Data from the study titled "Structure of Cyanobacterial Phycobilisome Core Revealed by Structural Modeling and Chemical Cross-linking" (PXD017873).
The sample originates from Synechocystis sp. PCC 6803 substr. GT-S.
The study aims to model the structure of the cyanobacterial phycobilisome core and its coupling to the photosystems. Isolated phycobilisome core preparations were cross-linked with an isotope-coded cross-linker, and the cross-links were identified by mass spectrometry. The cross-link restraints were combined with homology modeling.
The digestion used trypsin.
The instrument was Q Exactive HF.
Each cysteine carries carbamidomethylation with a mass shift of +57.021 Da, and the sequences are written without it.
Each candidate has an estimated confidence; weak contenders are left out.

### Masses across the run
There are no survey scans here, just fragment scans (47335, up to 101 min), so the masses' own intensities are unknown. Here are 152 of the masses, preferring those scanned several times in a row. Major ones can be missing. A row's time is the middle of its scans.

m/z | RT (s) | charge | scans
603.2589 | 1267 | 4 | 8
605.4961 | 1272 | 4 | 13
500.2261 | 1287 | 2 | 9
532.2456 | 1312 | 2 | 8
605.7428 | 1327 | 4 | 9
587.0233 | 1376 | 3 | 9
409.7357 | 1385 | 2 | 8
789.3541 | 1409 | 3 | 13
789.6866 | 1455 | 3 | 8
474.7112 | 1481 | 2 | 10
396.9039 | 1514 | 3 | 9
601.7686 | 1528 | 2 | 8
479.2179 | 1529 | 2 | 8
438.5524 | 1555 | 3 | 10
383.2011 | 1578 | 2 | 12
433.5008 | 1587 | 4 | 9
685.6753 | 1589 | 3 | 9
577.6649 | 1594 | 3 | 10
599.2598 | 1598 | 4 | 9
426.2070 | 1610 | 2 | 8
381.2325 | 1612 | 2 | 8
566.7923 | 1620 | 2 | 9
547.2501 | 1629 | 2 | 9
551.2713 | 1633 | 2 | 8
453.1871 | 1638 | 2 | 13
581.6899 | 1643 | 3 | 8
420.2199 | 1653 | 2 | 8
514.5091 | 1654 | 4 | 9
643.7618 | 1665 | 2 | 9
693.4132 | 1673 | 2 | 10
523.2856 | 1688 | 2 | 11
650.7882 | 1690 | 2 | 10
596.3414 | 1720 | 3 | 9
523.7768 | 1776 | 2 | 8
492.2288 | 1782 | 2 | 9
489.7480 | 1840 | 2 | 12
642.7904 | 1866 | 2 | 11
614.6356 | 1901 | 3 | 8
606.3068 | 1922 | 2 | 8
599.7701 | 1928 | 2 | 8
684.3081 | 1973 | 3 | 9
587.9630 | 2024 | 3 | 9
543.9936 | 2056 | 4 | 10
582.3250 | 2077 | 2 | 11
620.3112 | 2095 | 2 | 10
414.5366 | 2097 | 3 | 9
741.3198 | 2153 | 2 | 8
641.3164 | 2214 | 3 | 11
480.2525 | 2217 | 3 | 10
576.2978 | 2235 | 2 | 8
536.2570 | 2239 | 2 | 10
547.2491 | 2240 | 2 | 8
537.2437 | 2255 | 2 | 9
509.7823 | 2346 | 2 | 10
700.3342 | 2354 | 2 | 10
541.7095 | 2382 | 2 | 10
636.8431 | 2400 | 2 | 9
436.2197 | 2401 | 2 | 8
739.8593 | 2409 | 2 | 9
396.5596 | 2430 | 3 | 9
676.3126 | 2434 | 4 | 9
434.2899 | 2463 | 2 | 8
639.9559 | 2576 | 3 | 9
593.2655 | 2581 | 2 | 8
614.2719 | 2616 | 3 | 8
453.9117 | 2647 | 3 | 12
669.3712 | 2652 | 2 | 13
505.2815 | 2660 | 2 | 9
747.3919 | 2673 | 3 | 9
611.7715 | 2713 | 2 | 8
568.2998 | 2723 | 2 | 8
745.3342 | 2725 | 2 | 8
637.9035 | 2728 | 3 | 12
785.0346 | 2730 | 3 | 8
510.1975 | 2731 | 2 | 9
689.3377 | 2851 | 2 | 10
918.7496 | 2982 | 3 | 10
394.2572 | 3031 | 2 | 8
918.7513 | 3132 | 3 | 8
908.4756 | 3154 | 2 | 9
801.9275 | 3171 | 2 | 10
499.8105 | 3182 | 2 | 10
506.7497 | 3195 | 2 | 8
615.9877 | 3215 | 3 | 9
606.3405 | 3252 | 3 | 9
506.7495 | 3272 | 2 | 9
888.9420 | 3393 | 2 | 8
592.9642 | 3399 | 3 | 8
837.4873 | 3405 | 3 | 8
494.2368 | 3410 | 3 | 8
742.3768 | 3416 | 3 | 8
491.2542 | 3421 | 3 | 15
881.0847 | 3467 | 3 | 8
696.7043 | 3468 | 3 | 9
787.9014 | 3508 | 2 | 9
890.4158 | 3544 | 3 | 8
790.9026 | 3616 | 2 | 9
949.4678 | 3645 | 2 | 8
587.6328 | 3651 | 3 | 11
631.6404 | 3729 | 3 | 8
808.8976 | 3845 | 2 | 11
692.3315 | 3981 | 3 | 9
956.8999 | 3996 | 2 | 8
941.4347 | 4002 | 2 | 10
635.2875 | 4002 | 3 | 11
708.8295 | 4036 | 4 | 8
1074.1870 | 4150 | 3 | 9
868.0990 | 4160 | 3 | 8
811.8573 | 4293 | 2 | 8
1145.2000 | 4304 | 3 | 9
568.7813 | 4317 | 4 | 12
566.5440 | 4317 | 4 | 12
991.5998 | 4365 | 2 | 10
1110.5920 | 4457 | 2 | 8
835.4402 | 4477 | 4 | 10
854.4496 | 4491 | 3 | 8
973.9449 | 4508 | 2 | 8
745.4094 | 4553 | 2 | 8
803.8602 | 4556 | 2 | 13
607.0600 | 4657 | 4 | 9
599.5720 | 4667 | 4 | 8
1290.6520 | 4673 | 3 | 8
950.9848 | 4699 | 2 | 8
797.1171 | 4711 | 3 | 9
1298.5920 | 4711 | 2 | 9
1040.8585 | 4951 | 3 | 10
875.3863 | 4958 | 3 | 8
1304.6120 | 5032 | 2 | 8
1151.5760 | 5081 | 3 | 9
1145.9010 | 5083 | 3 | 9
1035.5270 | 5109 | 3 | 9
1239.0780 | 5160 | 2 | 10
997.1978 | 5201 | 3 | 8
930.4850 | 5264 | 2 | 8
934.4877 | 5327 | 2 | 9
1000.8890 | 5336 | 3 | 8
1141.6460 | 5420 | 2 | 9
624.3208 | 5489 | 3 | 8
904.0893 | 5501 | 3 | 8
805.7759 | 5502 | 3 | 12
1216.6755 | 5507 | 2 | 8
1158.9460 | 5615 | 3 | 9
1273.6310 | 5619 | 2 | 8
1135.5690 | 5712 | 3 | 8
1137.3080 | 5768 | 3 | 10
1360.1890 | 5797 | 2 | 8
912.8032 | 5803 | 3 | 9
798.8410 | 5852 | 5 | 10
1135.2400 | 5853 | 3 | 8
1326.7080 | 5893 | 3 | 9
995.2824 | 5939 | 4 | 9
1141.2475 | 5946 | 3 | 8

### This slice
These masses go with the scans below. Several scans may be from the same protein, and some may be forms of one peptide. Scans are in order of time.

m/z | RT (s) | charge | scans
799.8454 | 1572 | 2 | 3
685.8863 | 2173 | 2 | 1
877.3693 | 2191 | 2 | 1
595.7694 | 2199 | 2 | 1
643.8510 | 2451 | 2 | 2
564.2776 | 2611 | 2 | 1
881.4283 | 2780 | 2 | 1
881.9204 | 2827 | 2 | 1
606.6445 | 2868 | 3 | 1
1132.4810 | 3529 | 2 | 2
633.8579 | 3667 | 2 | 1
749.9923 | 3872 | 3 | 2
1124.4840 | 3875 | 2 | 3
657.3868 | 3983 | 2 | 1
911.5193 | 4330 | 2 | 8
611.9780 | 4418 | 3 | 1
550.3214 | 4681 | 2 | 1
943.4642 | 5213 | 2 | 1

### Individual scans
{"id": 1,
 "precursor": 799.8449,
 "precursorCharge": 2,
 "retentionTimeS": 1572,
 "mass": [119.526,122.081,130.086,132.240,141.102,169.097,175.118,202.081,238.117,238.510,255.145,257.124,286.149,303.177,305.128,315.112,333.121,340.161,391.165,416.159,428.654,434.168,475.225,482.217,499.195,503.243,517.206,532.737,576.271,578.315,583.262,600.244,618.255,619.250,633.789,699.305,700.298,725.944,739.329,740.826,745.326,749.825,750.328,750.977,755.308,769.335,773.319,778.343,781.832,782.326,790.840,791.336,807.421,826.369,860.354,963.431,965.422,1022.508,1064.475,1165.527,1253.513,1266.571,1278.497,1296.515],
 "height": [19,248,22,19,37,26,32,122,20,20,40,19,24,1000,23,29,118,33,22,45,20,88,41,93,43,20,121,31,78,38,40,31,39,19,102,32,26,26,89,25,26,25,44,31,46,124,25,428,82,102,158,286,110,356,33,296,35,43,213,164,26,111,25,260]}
Rank 1: (+43.01)-GTMTTTHSYTGDQR
Estimated probability: 85%
Protein: Glyceraldehyde-3-phosphate dehydrogenase 2 (gap2, P80505)
Peak annotations:
175.118	y1
202.081	b2
286.149	y2-NH3
303.177	y2
305.128	a3
315.112	b3-H2O
333.121	b3
340.161	internal TTH
416.159	b4-H2O
434.168	b4
475.225	y4
482.217	y8++
517.206	b5-H2O
532.737	y9++
576.271	y5
583.262	y10++
618.255	b6-H2O
633.789	y11++
699.305	y12++
739.329	y6
740.826	y13-H2O++
745.326	a7
749.825	y13++
750.328	y13++ isotope
755.308	b7-H2O
773.319	b7
790.840	p-H2O++
791.336	p-NH3++
826.369	y7
860.354	b8
963.431	y8
1064.475	y9
1165.527	y10
1266.571	y11
1278.497	b12-H2O
1296.515	b12

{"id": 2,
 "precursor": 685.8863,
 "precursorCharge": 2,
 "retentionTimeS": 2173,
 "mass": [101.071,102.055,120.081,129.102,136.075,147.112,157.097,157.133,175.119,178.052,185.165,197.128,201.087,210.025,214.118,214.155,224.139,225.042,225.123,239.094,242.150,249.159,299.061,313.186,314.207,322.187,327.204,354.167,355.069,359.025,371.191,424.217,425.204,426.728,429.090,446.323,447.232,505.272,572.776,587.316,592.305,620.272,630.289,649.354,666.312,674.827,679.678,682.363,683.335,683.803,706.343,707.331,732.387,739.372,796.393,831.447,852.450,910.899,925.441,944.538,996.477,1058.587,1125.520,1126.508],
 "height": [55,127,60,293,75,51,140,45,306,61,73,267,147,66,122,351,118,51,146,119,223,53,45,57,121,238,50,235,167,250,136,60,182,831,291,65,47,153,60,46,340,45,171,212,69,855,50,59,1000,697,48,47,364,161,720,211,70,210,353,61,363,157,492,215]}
Rank 1: AAAVNIVPTSTGAAK
Estimated probability: 90%
Protein: Glyceraldehyde-3-phosphate dehydrogenase 2 (gap2, P80505)
Peak annotations:
129.102	y1-H2O
147.112	y1
214.118	b3
313.186	b4
732.387	y8
831.447	y9
944.538	y10
1058.587	y11

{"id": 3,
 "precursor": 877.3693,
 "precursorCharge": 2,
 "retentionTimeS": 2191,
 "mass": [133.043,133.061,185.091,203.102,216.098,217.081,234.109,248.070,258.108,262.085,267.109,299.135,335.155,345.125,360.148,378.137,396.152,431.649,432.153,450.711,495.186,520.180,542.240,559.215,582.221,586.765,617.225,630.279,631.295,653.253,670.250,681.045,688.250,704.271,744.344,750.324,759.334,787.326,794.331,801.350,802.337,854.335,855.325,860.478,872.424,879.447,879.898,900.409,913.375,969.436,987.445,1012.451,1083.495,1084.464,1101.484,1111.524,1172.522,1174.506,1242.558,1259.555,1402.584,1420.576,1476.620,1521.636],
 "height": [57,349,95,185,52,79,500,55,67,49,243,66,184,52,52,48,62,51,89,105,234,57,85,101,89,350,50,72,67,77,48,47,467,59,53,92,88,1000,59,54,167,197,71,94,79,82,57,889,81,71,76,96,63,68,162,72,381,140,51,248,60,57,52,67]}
Rank 1: HEEYEVISNASCTTN
Estimated probability: 99%
Protein: Glyceraldehyde-3-phosphate dehydrogenase 2 (gap2, P80505)
Peak annotations:
133.043	imm(C(cam))
133.061	y1
185.091	internal TT-H2O
203.102	internal TT
216.098	y2-H2O
217.081	y2-NH3
234.109	y2
248.070	internal SC
262.085	internal CT
267.109	b2
335.155	y3
378.137	b3-H2O
396.152	b3
450.711	b7++
495.186	y4
542.240	b9-H2O++
559.215	b4
582.221	y5
586.765	b10++
630.279	b11++
653.253	y6
670.250	b5-H2O
688.250	b5
759.334	a6
787.326	b6
802.337	b14-H2O++
854.335	y8
900.409	b7
969.436	b8-H2O
987.445	b8
1084.464	b9-NH3
1101.484	b9
1172.522	b10
1259.555	b11

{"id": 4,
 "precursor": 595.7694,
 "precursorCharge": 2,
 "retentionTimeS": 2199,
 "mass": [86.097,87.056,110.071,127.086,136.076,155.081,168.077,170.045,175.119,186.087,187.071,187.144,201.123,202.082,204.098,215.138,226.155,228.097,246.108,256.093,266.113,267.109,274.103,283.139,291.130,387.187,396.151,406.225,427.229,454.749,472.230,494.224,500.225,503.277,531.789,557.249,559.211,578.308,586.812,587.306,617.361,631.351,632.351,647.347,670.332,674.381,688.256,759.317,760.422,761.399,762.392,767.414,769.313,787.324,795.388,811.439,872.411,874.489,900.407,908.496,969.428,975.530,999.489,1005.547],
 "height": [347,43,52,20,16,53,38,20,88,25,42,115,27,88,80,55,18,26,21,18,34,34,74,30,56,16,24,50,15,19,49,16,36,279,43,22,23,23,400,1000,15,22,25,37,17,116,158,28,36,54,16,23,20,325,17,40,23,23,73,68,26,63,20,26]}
Relative to scan 3, this peptide measures about 563.20 Da lighter. Shared peaks include that scan's b2, b3, b4, b5, b6 and b7. Shifted by that mass: that scan's y8 to 291.130 (y3 here).
Rank 1: HEEYEVISNA
Estimated probability: 99%
Protein: Glyceraldehyde-3-phosphate dehydrogenase 2 (gap2, P80505)
Peak annotations:
86.097	imm(L/I)
87.056	imm(N)
110.071	imm(H)
136.076	imm(Y)
186.087	y2-H2O
187.071	y2-NH3
204.098	y2
267.109	b2
274.103	y3-NH3
291.130	y3
387.187	y4-NH3
396.151	b3
494.224	b8++
503.277	y5
559.211	b4
688.256	b5
769.313	b6-H2O
787.324	b6
795.388	y7
872.411	a7
900.407	b7
969.428	b8-H2O

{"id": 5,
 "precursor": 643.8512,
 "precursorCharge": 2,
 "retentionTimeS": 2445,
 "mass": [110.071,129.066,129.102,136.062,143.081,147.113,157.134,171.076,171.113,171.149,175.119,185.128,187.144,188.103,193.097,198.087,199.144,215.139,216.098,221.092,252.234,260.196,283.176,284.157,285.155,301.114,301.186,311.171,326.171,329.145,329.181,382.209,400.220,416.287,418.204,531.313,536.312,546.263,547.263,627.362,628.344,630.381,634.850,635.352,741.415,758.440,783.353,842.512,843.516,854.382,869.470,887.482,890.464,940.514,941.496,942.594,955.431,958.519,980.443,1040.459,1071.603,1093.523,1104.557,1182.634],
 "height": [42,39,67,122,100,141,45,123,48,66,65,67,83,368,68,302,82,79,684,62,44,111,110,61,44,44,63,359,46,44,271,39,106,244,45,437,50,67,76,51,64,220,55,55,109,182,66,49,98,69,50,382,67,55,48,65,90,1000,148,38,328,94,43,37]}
Rank 1: NTIAEQVN(+0.98)GVLK
Estimated probability: 99%
Protein: Glyceraldehyde-3-phosphate dehydrogenase 2 (gap2, P80505)
Peak annotations:
129.102	y1-H2O
147.113	y1
157.134	internal IA-CO
185.128	internal IA
187.144	internal TI-CO
188.103	a2
198.087	b2-H2O
215.139	internal TI
216.098	b2
260.196	y2
301.186	a3
311.171	b3-H2O
329.145	internal AEQ
329.181	b3
382.209	b4-H2O
400.220	b4
416.287	y4
531.313	y5
630.381	y6
634.850	p-H2O++
635.352	p-H2O++ isotope
741.415	y7-NH3
758.440	y7
854.382	b8-NH3
869.470	y8-H2O
887.482	y8
940.514	y9-H2O
941.496	y9-NH3
958.519	y9
1071.603	y10

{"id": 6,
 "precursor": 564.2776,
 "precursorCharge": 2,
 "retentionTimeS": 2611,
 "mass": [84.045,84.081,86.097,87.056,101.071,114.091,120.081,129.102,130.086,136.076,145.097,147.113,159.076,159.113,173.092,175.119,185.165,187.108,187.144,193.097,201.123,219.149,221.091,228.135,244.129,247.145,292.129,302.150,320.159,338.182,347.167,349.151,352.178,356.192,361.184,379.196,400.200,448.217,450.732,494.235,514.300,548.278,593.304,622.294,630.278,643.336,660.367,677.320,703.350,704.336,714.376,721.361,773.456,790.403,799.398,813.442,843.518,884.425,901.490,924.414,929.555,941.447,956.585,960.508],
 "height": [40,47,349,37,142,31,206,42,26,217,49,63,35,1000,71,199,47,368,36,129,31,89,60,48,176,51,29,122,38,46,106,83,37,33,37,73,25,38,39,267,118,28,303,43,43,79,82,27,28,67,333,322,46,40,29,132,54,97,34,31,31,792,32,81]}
Rank 1: SVGYQVFGDR
Estimated probability: 99%
Protein: N-acetylmuramoyl-L-alanine amidase (amiA, P73581)
Peak annotations:
84.045	imm(Q-NH3)
101.071	imm(Q)
120.081	imm(F)
136.076	imm(Y)
159.113	a2
175.119	y1
187.108	b2
193.097	internal GY-CO
219.149	internal VF-CO
221.091	internal GY
228.135	internal QV
244.129	b3
247.145	internal VF
292.129	internal YQ
320.159	internal VGY
347.167	y3
349.151	internal GYQ
352.178	y6-H2O++
361.184	y6++
448.217	internal VGYQ
494.235	y4
593.304	y5
703.350	y6-H2O
704.336	y6-NH3
721.361	y6
884.425	y7
924.414	y8-NH3
941.447	y8

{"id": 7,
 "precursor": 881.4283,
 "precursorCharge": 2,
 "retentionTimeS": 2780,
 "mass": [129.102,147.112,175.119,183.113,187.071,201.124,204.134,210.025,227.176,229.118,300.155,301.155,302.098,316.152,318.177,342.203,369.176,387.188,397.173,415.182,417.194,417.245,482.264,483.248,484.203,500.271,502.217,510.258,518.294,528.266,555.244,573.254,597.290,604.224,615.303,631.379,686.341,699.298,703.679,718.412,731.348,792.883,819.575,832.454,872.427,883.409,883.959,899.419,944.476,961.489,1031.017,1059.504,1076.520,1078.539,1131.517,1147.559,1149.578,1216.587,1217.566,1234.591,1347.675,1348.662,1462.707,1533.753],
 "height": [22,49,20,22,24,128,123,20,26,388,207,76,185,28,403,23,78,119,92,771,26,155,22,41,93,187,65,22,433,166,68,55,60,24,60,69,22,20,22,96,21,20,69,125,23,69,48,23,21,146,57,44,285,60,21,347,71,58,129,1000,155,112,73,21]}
Rank 1: LDADISADENSITVNGK
Estimated probability: 99%
Protein: Glyceraldehyde-3-phosphate dehydrogenase 2 (gap2, P80505)
Peak annotations:
129.102	y1-H2O
147.112	y1
187.071	internal DA
201.124	a2
204.134	y2
229.118	b2
300.155	b3
302.098	internal DAD
316.152	internal DIS
318.177	y3
387.188	a4
397.173	b4-H2O
415.182	b4
417.245	y4
500.271	a5
510.258	b5-H2O
518.294	y5
528.266	b5
597.290	b6-H2O
615.303	b6
631.379	y6
686.341	b7
718.412	y7
832.454	y8
872.427	p-H2O++
944.476	y9-NH3
961.489	y9
1059.504	y10-NH3
1076.520	y10
1147.559	y11
1216.587	y12-H2O
1217.566	y12-NH3
1234.591	y12
1347.675	y13
1462.707	y14
1533.753	y15

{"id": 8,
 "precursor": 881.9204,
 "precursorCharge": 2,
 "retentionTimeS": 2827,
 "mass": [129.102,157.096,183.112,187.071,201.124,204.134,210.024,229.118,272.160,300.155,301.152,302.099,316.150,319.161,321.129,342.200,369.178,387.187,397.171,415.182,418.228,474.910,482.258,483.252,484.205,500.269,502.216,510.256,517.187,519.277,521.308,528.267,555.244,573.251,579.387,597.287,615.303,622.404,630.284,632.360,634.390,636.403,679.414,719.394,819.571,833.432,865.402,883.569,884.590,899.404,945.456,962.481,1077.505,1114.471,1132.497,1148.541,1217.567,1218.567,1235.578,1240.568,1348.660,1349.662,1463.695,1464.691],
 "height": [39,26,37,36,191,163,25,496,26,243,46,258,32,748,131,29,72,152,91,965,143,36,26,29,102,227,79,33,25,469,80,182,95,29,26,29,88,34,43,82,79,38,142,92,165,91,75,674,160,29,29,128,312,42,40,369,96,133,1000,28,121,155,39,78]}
Against scan 7, this peptide measures about 0.98 Da heavier. Shared peaks include that scan's b2, b3, b4, b5, b6 and y2. Moved by the same mass: that scan's y3 to 319.161, y4 to 418.228, y5 to 519.277, y6 to 632.360, y7 to 719.394.
Rank 1: LDADISADENSITVN(+0.98)GK
Estimated probability: 99%
Protein: Glyceraldehyde-3-phosphate dehydrogenase 2 (gap2, P80505)
Peak annotations:
129.102	y1-H2O
187.071	internal DA
201.124	a2
204.134	y2
229.118	b2
272.160	a3
300.155	b3
301.152	y3-H2O
302.099	internal DAD
316.150	internal DIS
319.161	y3
387.187	a4
397.171	b4-H2O
415.182	b4
418.228	y4
500.269	a5
510.256	b5-H2O
519.277	y5
528.267	b5
597.287	b6-H2O
615.303	b6
632.360	y6
719.394	y7
833.432	y8
945.456	y9-NH3
962.481	y9
1077.505	y10
1148.541	y11
1217.567	y12-H2O
1218.567	y12-H2O isotope
1235.578	y12
1348.660	y13
1349.662	y13 isotope
1463.695	y14

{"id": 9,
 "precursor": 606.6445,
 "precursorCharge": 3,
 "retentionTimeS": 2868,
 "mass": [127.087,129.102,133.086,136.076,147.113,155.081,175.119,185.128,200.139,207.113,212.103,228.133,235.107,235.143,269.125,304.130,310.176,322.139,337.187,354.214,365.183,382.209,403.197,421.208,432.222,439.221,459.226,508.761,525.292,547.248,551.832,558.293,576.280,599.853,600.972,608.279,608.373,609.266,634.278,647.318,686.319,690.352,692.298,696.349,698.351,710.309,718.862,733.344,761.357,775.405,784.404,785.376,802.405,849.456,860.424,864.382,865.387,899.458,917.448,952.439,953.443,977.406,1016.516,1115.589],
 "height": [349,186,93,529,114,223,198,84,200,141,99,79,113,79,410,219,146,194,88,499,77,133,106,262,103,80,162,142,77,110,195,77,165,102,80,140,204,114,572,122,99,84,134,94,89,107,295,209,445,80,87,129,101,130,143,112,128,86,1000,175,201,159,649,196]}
Rank 1: GPNIGTYVVGVNAHEYK
Estimated probability: 99%
Protein: Glyceraldehyde-3-phosphate dehydrogenase 2 (gap2, P80505)
Peak annotations:
127.087	a2
129.102	y1-H2O
136.076	imm(Y)
147.113	y1
155.081	b2
200.139	internal NI-CO
212.103	internal PN
228.133	internal NI
269.125	b3
304.130	internal GTY-H2O
310.176	y2
322.139	internal GTY
354.214	a4
365.183	b4-NH3
382.209	b4
421.208	y3-H2O
439.221	y3
459.226	y8++
508.761	y9++
558.293	y10++
576.280	y4
600.972	p-NH3+++
647.318	y5
686.319	b7-NH3
690.352	b14++
718.862	y13++
761.357	y6
775.405	y14++
784.404	b8-H2O
785.376	b8-NH3
802.405	b8
860.424	y7
917.448	y8
1016.516	y9
1115.589	y10

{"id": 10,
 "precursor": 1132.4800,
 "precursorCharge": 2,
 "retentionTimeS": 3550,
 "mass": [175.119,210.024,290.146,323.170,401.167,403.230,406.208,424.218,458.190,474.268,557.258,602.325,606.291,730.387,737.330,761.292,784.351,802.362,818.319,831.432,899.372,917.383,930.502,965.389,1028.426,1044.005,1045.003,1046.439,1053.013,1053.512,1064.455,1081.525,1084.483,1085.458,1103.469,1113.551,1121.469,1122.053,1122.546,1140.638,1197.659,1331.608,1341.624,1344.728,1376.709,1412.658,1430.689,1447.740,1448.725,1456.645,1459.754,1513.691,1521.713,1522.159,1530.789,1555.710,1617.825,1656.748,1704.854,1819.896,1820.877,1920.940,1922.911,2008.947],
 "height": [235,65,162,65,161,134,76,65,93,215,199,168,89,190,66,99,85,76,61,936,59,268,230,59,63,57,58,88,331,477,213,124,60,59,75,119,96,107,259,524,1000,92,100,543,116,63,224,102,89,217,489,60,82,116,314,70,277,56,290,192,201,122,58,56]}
Rank 1: GTDCSSTVDGSLTM(+15.99)VMGGDMVK
Estimated probability: 85%
Protein: Glyceraldehyde-3-phosphate dehydrogenase 2 (gap2, P80505)
Peak annotations:
606.291	y6
737.330	y7
1084.483	y10
1341.624	y13
1456.645	y14
1555.710	y15
1656.748	y16

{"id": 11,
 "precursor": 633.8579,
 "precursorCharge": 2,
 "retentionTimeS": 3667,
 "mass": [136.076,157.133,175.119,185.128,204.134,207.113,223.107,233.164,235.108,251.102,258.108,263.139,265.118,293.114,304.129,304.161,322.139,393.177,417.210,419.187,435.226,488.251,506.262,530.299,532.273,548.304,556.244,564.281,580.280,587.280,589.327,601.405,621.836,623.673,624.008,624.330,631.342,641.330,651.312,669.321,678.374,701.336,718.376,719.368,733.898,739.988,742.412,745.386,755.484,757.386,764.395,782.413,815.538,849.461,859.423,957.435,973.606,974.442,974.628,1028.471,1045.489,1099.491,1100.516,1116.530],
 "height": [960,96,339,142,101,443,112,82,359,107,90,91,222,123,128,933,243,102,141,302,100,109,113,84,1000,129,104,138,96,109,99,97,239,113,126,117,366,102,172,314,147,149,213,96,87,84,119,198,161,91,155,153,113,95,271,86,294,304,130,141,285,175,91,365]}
Rank 1: YEGTTLILSLR selected as M+1
Estimated probability: 45%
Protein: N-acetylmuramoyl-L-alanine amidase (amiA, P73581), if the peptide is right
Peak annotations:
136.076	imm(Y)
175.119	y1
265.118	a2
293.114	b2
322.139	a3
601.405	y5
815.538	y7
973.606	y9

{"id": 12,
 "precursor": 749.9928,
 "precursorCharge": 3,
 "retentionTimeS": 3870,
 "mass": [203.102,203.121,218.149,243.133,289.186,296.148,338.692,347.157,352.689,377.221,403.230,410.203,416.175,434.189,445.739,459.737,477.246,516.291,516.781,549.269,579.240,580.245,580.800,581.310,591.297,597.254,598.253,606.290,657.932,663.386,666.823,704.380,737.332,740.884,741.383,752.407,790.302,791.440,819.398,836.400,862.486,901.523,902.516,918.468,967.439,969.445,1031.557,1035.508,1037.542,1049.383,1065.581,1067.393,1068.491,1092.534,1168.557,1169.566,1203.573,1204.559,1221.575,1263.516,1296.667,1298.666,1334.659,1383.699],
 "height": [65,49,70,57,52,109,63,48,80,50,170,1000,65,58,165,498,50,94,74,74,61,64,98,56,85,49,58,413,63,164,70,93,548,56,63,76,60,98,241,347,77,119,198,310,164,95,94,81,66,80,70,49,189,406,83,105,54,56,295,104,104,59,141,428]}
Compared with scan 10, the neutral mass is about 15.99 Da lighter. Shared peaks include that scan's y6 and y7. Shifted by that mass: scan 10's y10 to 1068.491.
Rank 1: GTDCSSTVDGSLTMVMGGDMVK
Estimated probability: 90%
Protein: Glyceraldehyde-3-phosphate dehydrogenase 2 (gap2, P80505)
Peak annotations:
377.221	y3
549.269	y5
606.290	y6
737.332	y7
790.302	b8-H2O
836.400	y8
967.439	y9
1049.383	b11-H2O
1067.393	b11
1068.491	y10
1263.516	b13-H2O

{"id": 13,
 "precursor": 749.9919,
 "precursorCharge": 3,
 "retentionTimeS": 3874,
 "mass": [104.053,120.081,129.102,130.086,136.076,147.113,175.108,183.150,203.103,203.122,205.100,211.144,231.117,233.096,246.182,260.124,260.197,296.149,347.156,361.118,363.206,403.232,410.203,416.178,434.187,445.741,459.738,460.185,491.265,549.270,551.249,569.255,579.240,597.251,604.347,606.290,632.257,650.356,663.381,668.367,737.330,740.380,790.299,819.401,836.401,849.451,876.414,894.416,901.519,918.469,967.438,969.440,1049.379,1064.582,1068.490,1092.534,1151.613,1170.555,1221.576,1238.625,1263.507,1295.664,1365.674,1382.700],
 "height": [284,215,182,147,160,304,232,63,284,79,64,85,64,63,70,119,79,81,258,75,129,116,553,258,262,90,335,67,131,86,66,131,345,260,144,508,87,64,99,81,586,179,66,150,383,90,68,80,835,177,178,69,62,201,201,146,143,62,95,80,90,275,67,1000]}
Same precursor as scan 12 and at about the same time. Recurring here: scan 12's y5, y6, y7, y8, y9 and y10.
Rank 1: GTDCSSTVDGSLTMVMGGDMVK
Estimated probability: 90%
Protein: Glyceraldehyde-3-phosphate dehydrogenase 2 (gap2, P80505)
Peak annotations:
104.053	imm(M)
129.102	y1-H2O
130.086	y1-NH3
147.113	y1
246.182	y2
361.118	internal MGGD
549.270	y5
606.290	y6
737.330	y7
790.299	b8-H2O
836.401	y8
967.438	y9
1049.379	b11-H2O
1068.490	y10
1263.507	b13-H2O

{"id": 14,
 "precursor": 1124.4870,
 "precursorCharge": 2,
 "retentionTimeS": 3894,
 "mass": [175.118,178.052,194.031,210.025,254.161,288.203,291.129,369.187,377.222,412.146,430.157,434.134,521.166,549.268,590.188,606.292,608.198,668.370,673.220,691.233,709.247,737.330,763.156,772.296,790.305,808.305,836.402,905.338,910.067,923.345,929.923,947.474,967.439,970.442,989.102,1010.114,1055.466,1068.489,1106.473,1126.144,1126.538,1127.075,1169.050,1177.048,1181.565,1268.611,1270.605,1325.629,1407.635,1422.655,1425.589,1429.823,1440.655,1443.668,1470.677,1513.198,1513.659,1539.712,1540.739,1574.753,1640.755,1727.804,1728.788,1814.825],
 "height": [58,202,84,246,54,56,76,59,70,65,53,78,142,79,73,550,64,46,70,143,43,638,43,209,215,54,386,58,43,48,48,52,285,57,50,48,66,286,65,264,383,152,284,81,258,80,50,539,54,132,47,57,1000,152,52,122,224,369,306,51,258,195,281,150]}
Same neutral mass as scan 12, at another charge and at about the same time. The peaks in common include that scan's y3, y5, y6, y7, y8, y9 and y10.
Rank 1: GTDCSSTVDGSLTMVMGGDMVK
Estimated probability: 99%
Protein: Glyceraldehyde-3-phosphate dehydrogenase 2 (gap2, P80505)
Peak annotations:
377.222	y3
434.134	b4
521.166	b5
549.268	y5
590.188	b6-H2O
606.292	y6
608.198	b6
691.233	b7-H2O
709.247	b7
737.330	y7
790.305	b8-H2O
808.305	b8
836.402	y8
905.338	b9-H2O
923.345	b9
967.439	y9
1068.489	y10
1181.565	y11
1268.611	y12
1325.629	y13
1422.655	y14-H2O
1440.655	y14
1539.712	y15
1640.755	y16
1727.804	y17
1814.825	y18

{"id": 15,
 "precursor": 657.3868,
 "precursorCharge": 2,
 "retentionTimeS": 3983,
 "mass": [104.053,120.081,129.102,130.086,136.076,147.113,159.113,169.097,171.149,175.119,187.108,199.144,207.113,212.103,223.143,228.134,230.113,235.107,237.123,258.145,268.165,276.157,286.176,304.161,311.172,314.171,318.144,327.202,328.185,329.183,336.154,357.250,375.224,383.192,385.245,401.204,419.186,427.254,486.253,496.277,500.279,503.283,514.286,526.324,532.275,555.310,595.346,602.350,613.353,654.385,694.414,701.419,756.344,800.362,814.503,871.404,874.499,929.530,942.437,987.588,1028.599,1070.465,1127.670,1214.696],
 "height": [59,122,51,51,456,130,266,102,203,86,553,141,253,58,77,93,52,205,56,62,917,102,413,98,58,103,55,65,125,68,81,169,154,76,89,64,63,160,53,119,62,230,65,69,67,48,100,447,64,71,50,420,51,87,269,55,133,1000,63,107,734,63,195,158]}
Rank 1: VSVVDLVVQVEK
Estimated probability: 99%
Protein: Glyceraldehyde-3-phosphate dehydrogenase 2 (gap2, P80505)
Peak annotations:
129.102	y1-H2O
130.086	y1-NH3
147.113	y1
159.113	a2
169.097	b2-H2O
171.149	internal VV-CO
187.108	b2
199.144	internal VV
228.134	internal VQ
258.145	y2-H2O
268.165	b3-H2O
276.157	y2
286.176	b3
314.171	internal VVD
327.202	internal VVQ
328.185	internal VDL
357.250	a4
375.224	y3
385.245	b4
401.204	internal SVVD
427.254	internal VVDL
486.253	y4-NH3
503.283	y4
595.346	b6-H2O
602.350	y5
613.353	b6
694.414	b7-H2O
701.419	y6
814.503	y7
929.530	y8
1028.599	y9
1127.670	y10
1214.696	y11

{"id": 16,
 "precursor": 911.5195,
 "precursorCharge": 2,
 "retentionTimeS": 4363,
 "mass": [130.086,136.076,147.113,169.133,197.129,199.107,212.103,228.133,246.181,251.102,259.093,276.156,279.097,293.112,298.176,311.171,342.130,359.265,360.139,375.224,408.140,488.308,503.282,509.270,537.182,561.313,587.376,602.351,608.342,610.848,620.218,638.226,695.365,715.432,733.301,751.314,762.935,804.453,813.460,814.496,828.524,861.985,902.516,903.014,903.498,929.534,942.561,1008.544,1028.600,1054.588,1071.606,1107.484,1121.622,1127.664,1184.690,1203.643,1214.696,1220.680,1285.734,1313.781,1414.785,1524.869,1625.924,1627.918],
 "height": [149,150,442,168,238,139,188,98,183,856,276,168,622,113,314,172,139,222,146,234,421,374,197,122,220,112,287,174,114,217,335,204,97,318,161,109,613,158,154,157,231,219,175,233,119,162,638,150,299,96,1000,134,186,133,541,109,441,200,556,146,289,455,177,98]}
Relative to scan 15, the neutral mass is about 508.27 Da heavier. The peaks in common include scan 15's y3, y4, y5, y7, y8, y9, y10 and y11. Moved by the same mass: scan 15's b2 to 695.365 (b7 here), b6 to 1121.622 (b11 here).
Rank 1: VPTPNVSVVDLVVQVEK
Estimated probability: 99%
Protein: Glyceraldehyde-3-phosphate dehydrogenase 2 (gap2, P80505)
Peak annotations:
130.086	y1-NH3
147.113	y1
169.133	a2
197.129	b2
199.107	internal PT
212.103	internal PN
228.133	internal VQ
276.156	y2
298.176	b3
311.171	internal PNV
375.224	y3
503.282	y4
509.270	b5
602.351	y5
608.342	b6
695.365	b7
762.935	y14++
804.453	y15-H2O++
813.460	y15++
814.496	y7
861.985	y16++
902.516	p-H2O++
903.014	p-NH3++
929.534	y8
1008.544	b10
1028.600	y9
1121.622	b11
1127.664	y10
1214.696	y11
1220.680	b12
1313.781	y12
1524.869	y14
1625.924	y15

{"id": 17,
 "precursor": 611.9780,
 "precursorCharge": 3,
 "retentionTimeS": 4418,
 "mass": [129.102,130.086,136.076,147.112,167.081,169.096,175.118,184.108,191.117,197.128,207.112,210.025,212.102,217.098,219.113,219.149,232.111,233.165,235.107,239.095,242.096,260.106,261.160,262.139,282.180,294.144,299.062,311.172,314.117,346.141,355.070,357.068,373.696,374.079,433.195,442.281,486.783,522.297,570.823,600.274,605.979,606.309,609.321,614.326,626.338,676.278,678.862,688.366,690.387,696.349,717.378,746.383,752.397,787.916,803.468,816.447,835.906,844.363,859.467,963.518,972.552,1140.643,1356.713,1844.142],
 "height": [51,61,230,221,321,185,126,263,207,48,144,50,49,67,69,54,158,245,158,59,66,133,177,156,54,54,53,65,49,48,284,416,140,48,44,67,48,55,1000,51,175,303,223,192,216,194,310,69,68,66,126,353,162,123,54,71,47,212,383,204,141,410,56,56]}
Rank 1: QMAFSEPAILHSFLDK
Estimated probability: 99%
Protein: Uroporphyrinogen decarboxylase (hemE, P54224)
Peak annotations:
129.102	y1-H2O
130.086	y1-NH3
147.112	y1
169.096	internal PA
191.117	internal AF-CO
207.112	internal FS-CO
217.098	internal FS-H2O
219.113	internal AF
232.111	a2
233.165	internal FL-CO
235.107	internal FS
242.096	b2-H2O
260.106	b2
261.160	internal FL
262.139	y2
282.180	internal PAI
314.117	b3-NH3
373.696	y6++
486.783	y8++
522.297	y4
570.823	y10++
605.979	p-H2O+++
606.309	p-NH3+++
609.321	y5
626.338	y11-H2O++
676.278	b6-H2O
678.862	y12++
746.383	y6
752.397	y13++
787.916	y14++
835.906	b15-NH3++
844.363	b8-H2O
859.467	y7
972.552	y8
1140.643	y10
1356.713	y12

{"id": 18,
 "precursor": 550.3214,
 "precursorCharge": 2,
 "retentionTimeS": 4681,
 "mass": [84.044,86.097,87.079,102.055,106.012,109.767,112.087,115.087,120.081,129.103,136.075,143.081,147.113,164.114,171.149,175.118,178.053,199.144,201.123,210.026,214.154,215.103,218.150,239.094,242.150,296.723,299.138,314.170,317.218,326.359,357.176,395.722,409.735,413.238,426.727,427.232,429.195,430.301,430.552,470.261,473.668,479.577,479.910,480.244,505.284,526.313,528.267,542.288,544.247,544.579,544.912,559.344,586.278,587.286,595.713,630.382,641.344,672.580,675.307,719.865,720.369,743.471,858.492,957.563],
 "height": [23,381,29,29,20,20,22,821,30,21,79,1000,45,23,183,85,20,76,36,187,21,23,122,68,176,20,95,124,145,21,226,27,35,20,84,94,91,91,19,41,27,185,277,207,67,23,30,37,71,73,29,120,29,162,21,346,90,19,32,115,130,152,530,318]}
Rank 1: (+43.01)-VVDLAEIVAK
Estimated probability: 85%
Protein: Glyceraldehyde-3-phosphate dehydrogenase 2 (gap2, P80505)
Peak annotations:
84.044	imm(E-H2O)
86.097	imm(L/I)
102.055	imm(E)
115.087	a1
129.103	y1-H2O
143.081	b1
147.113	y1
201.123	y2-NH3
214.154	a2
215.103	internal VD
218.150	y2
242.150	b2
314.170	internal LAE
317.218	y3
357.176	b3
413.238	internal AEIV
429.195	internal DLAE
430.301	y4
470.261	b4
559.344	y5
630.382	y6
743.471	y7
858.492	y8
957.563	y9

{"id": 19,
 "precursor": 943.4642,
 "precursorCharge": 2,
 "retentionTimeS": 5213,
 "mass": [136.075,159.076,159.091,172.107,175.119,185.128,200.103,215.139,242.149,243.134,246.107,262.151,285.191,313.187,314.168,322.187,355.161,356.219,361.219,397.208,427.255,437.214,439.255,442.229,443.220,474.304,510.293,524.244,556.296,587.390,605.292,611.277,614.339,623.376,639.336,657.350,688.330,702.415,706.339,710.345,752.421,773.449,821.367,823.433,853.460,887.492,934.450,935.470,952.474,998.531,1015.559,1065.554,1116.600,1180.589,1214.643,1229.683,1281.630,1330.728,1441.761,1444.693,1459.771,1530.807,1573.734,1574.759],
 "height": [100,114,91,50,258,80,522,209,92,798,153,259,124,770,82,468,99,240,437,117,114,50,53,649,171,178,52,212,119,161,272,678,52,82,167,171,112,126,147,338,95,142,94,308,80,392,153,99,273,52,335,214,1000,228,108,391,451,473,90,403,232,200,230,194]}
Rank 1: (+43.01)-GVLEYTDLELVSSDFR
Estimated probability: 90%
Protein: Glyceraldehyde-3-phosphate dehydrogenase 2 (gap2, P80505)
Peak annotations:
136.075	imm(Y)
172.107	a2
175.119	y1
200.103	b2
215.139	internal LE-CO
243.134	internal LE
285.191	a3
313.187	b3
322.187	y2
356.219	internal LEL
437.214	y3
442.229	b4
524.244	y4
605.292	b5
611.277	y5
688.330	b6-H2O
706.339	b6
710.345	y6
821.367	b7
823.433	y7
934.450	b8
952.474	y8
1065.554	y9
1180.589	y10
1281.630	y11
1444.693	y12
1573.734	y13

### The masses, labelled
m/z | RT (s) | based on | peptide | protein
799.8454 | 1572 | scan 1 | (+43.01)-GTMTTTHSYTGDQR | gap2
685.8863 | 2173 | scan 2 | AAAVNIVPTSTGAAK | gap2
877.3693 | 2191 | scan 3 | HEEYEVISNASCTTN | gap2
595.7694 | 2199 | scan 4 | HEEYEVISNA | gap2
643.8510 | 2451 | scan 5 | NTIAEQVN(+0.98)GVLK | gap2
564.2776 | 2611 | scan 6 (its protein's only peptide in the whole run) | SVGYQVFGDR | amiA (rests on one peptide)
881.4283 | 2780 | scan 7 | LDADISADENSITVNGK | gap2
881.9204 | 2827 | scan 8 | LDADISADENSITVN(+0.98)GK | gap2
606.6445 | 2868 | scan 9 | GPNIGTYVVGVNAHEYK | gap2
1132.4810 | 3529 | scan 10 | GTDCSSTVDGSLTM(+15.99)VMGGDMVK | gap2
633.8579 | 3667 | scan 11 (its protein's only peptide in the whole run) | YEGTTLILSLR selected as M+1 (only a guess) | amiA, if the peptide is right (rests on one peptide)
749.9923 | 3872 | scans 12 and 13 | GTDCSSTVDGSLTMVMGGDMVK | gap2
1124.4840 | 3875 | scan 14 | GTDCSSTVDGSLTMVMGGDMVK | gap2
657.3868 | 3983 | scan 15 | VSVVDLVVQVEK | gap2
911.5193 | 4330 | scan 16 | VPTPNVSVVDLVVQVEK | gap2
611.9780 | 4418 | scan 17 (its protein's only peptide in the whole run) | QMAFSEPAILHSFLDK | hemE (rests on one peptide)
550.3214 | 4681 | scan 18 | (+43.01)-VVDLAEIVAK | gap2
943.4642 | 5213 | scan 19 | (+43.01)-GVLEYTDLELVSSDFR | gap2

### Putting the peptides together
- Scans 1, 2, 3, 4, 5, 7, 8, 9, 10, 12, 13, 14, 15, 16, 18 and 19: 12 peptides of Glyceraldehyde-3-phosphate dehydrogenase 2 (gap2, P80505). These scans cover residues 55-71, 126-157, 175-188, 202-216, 236-264, 273-310 and 325-334 of its 337 residues.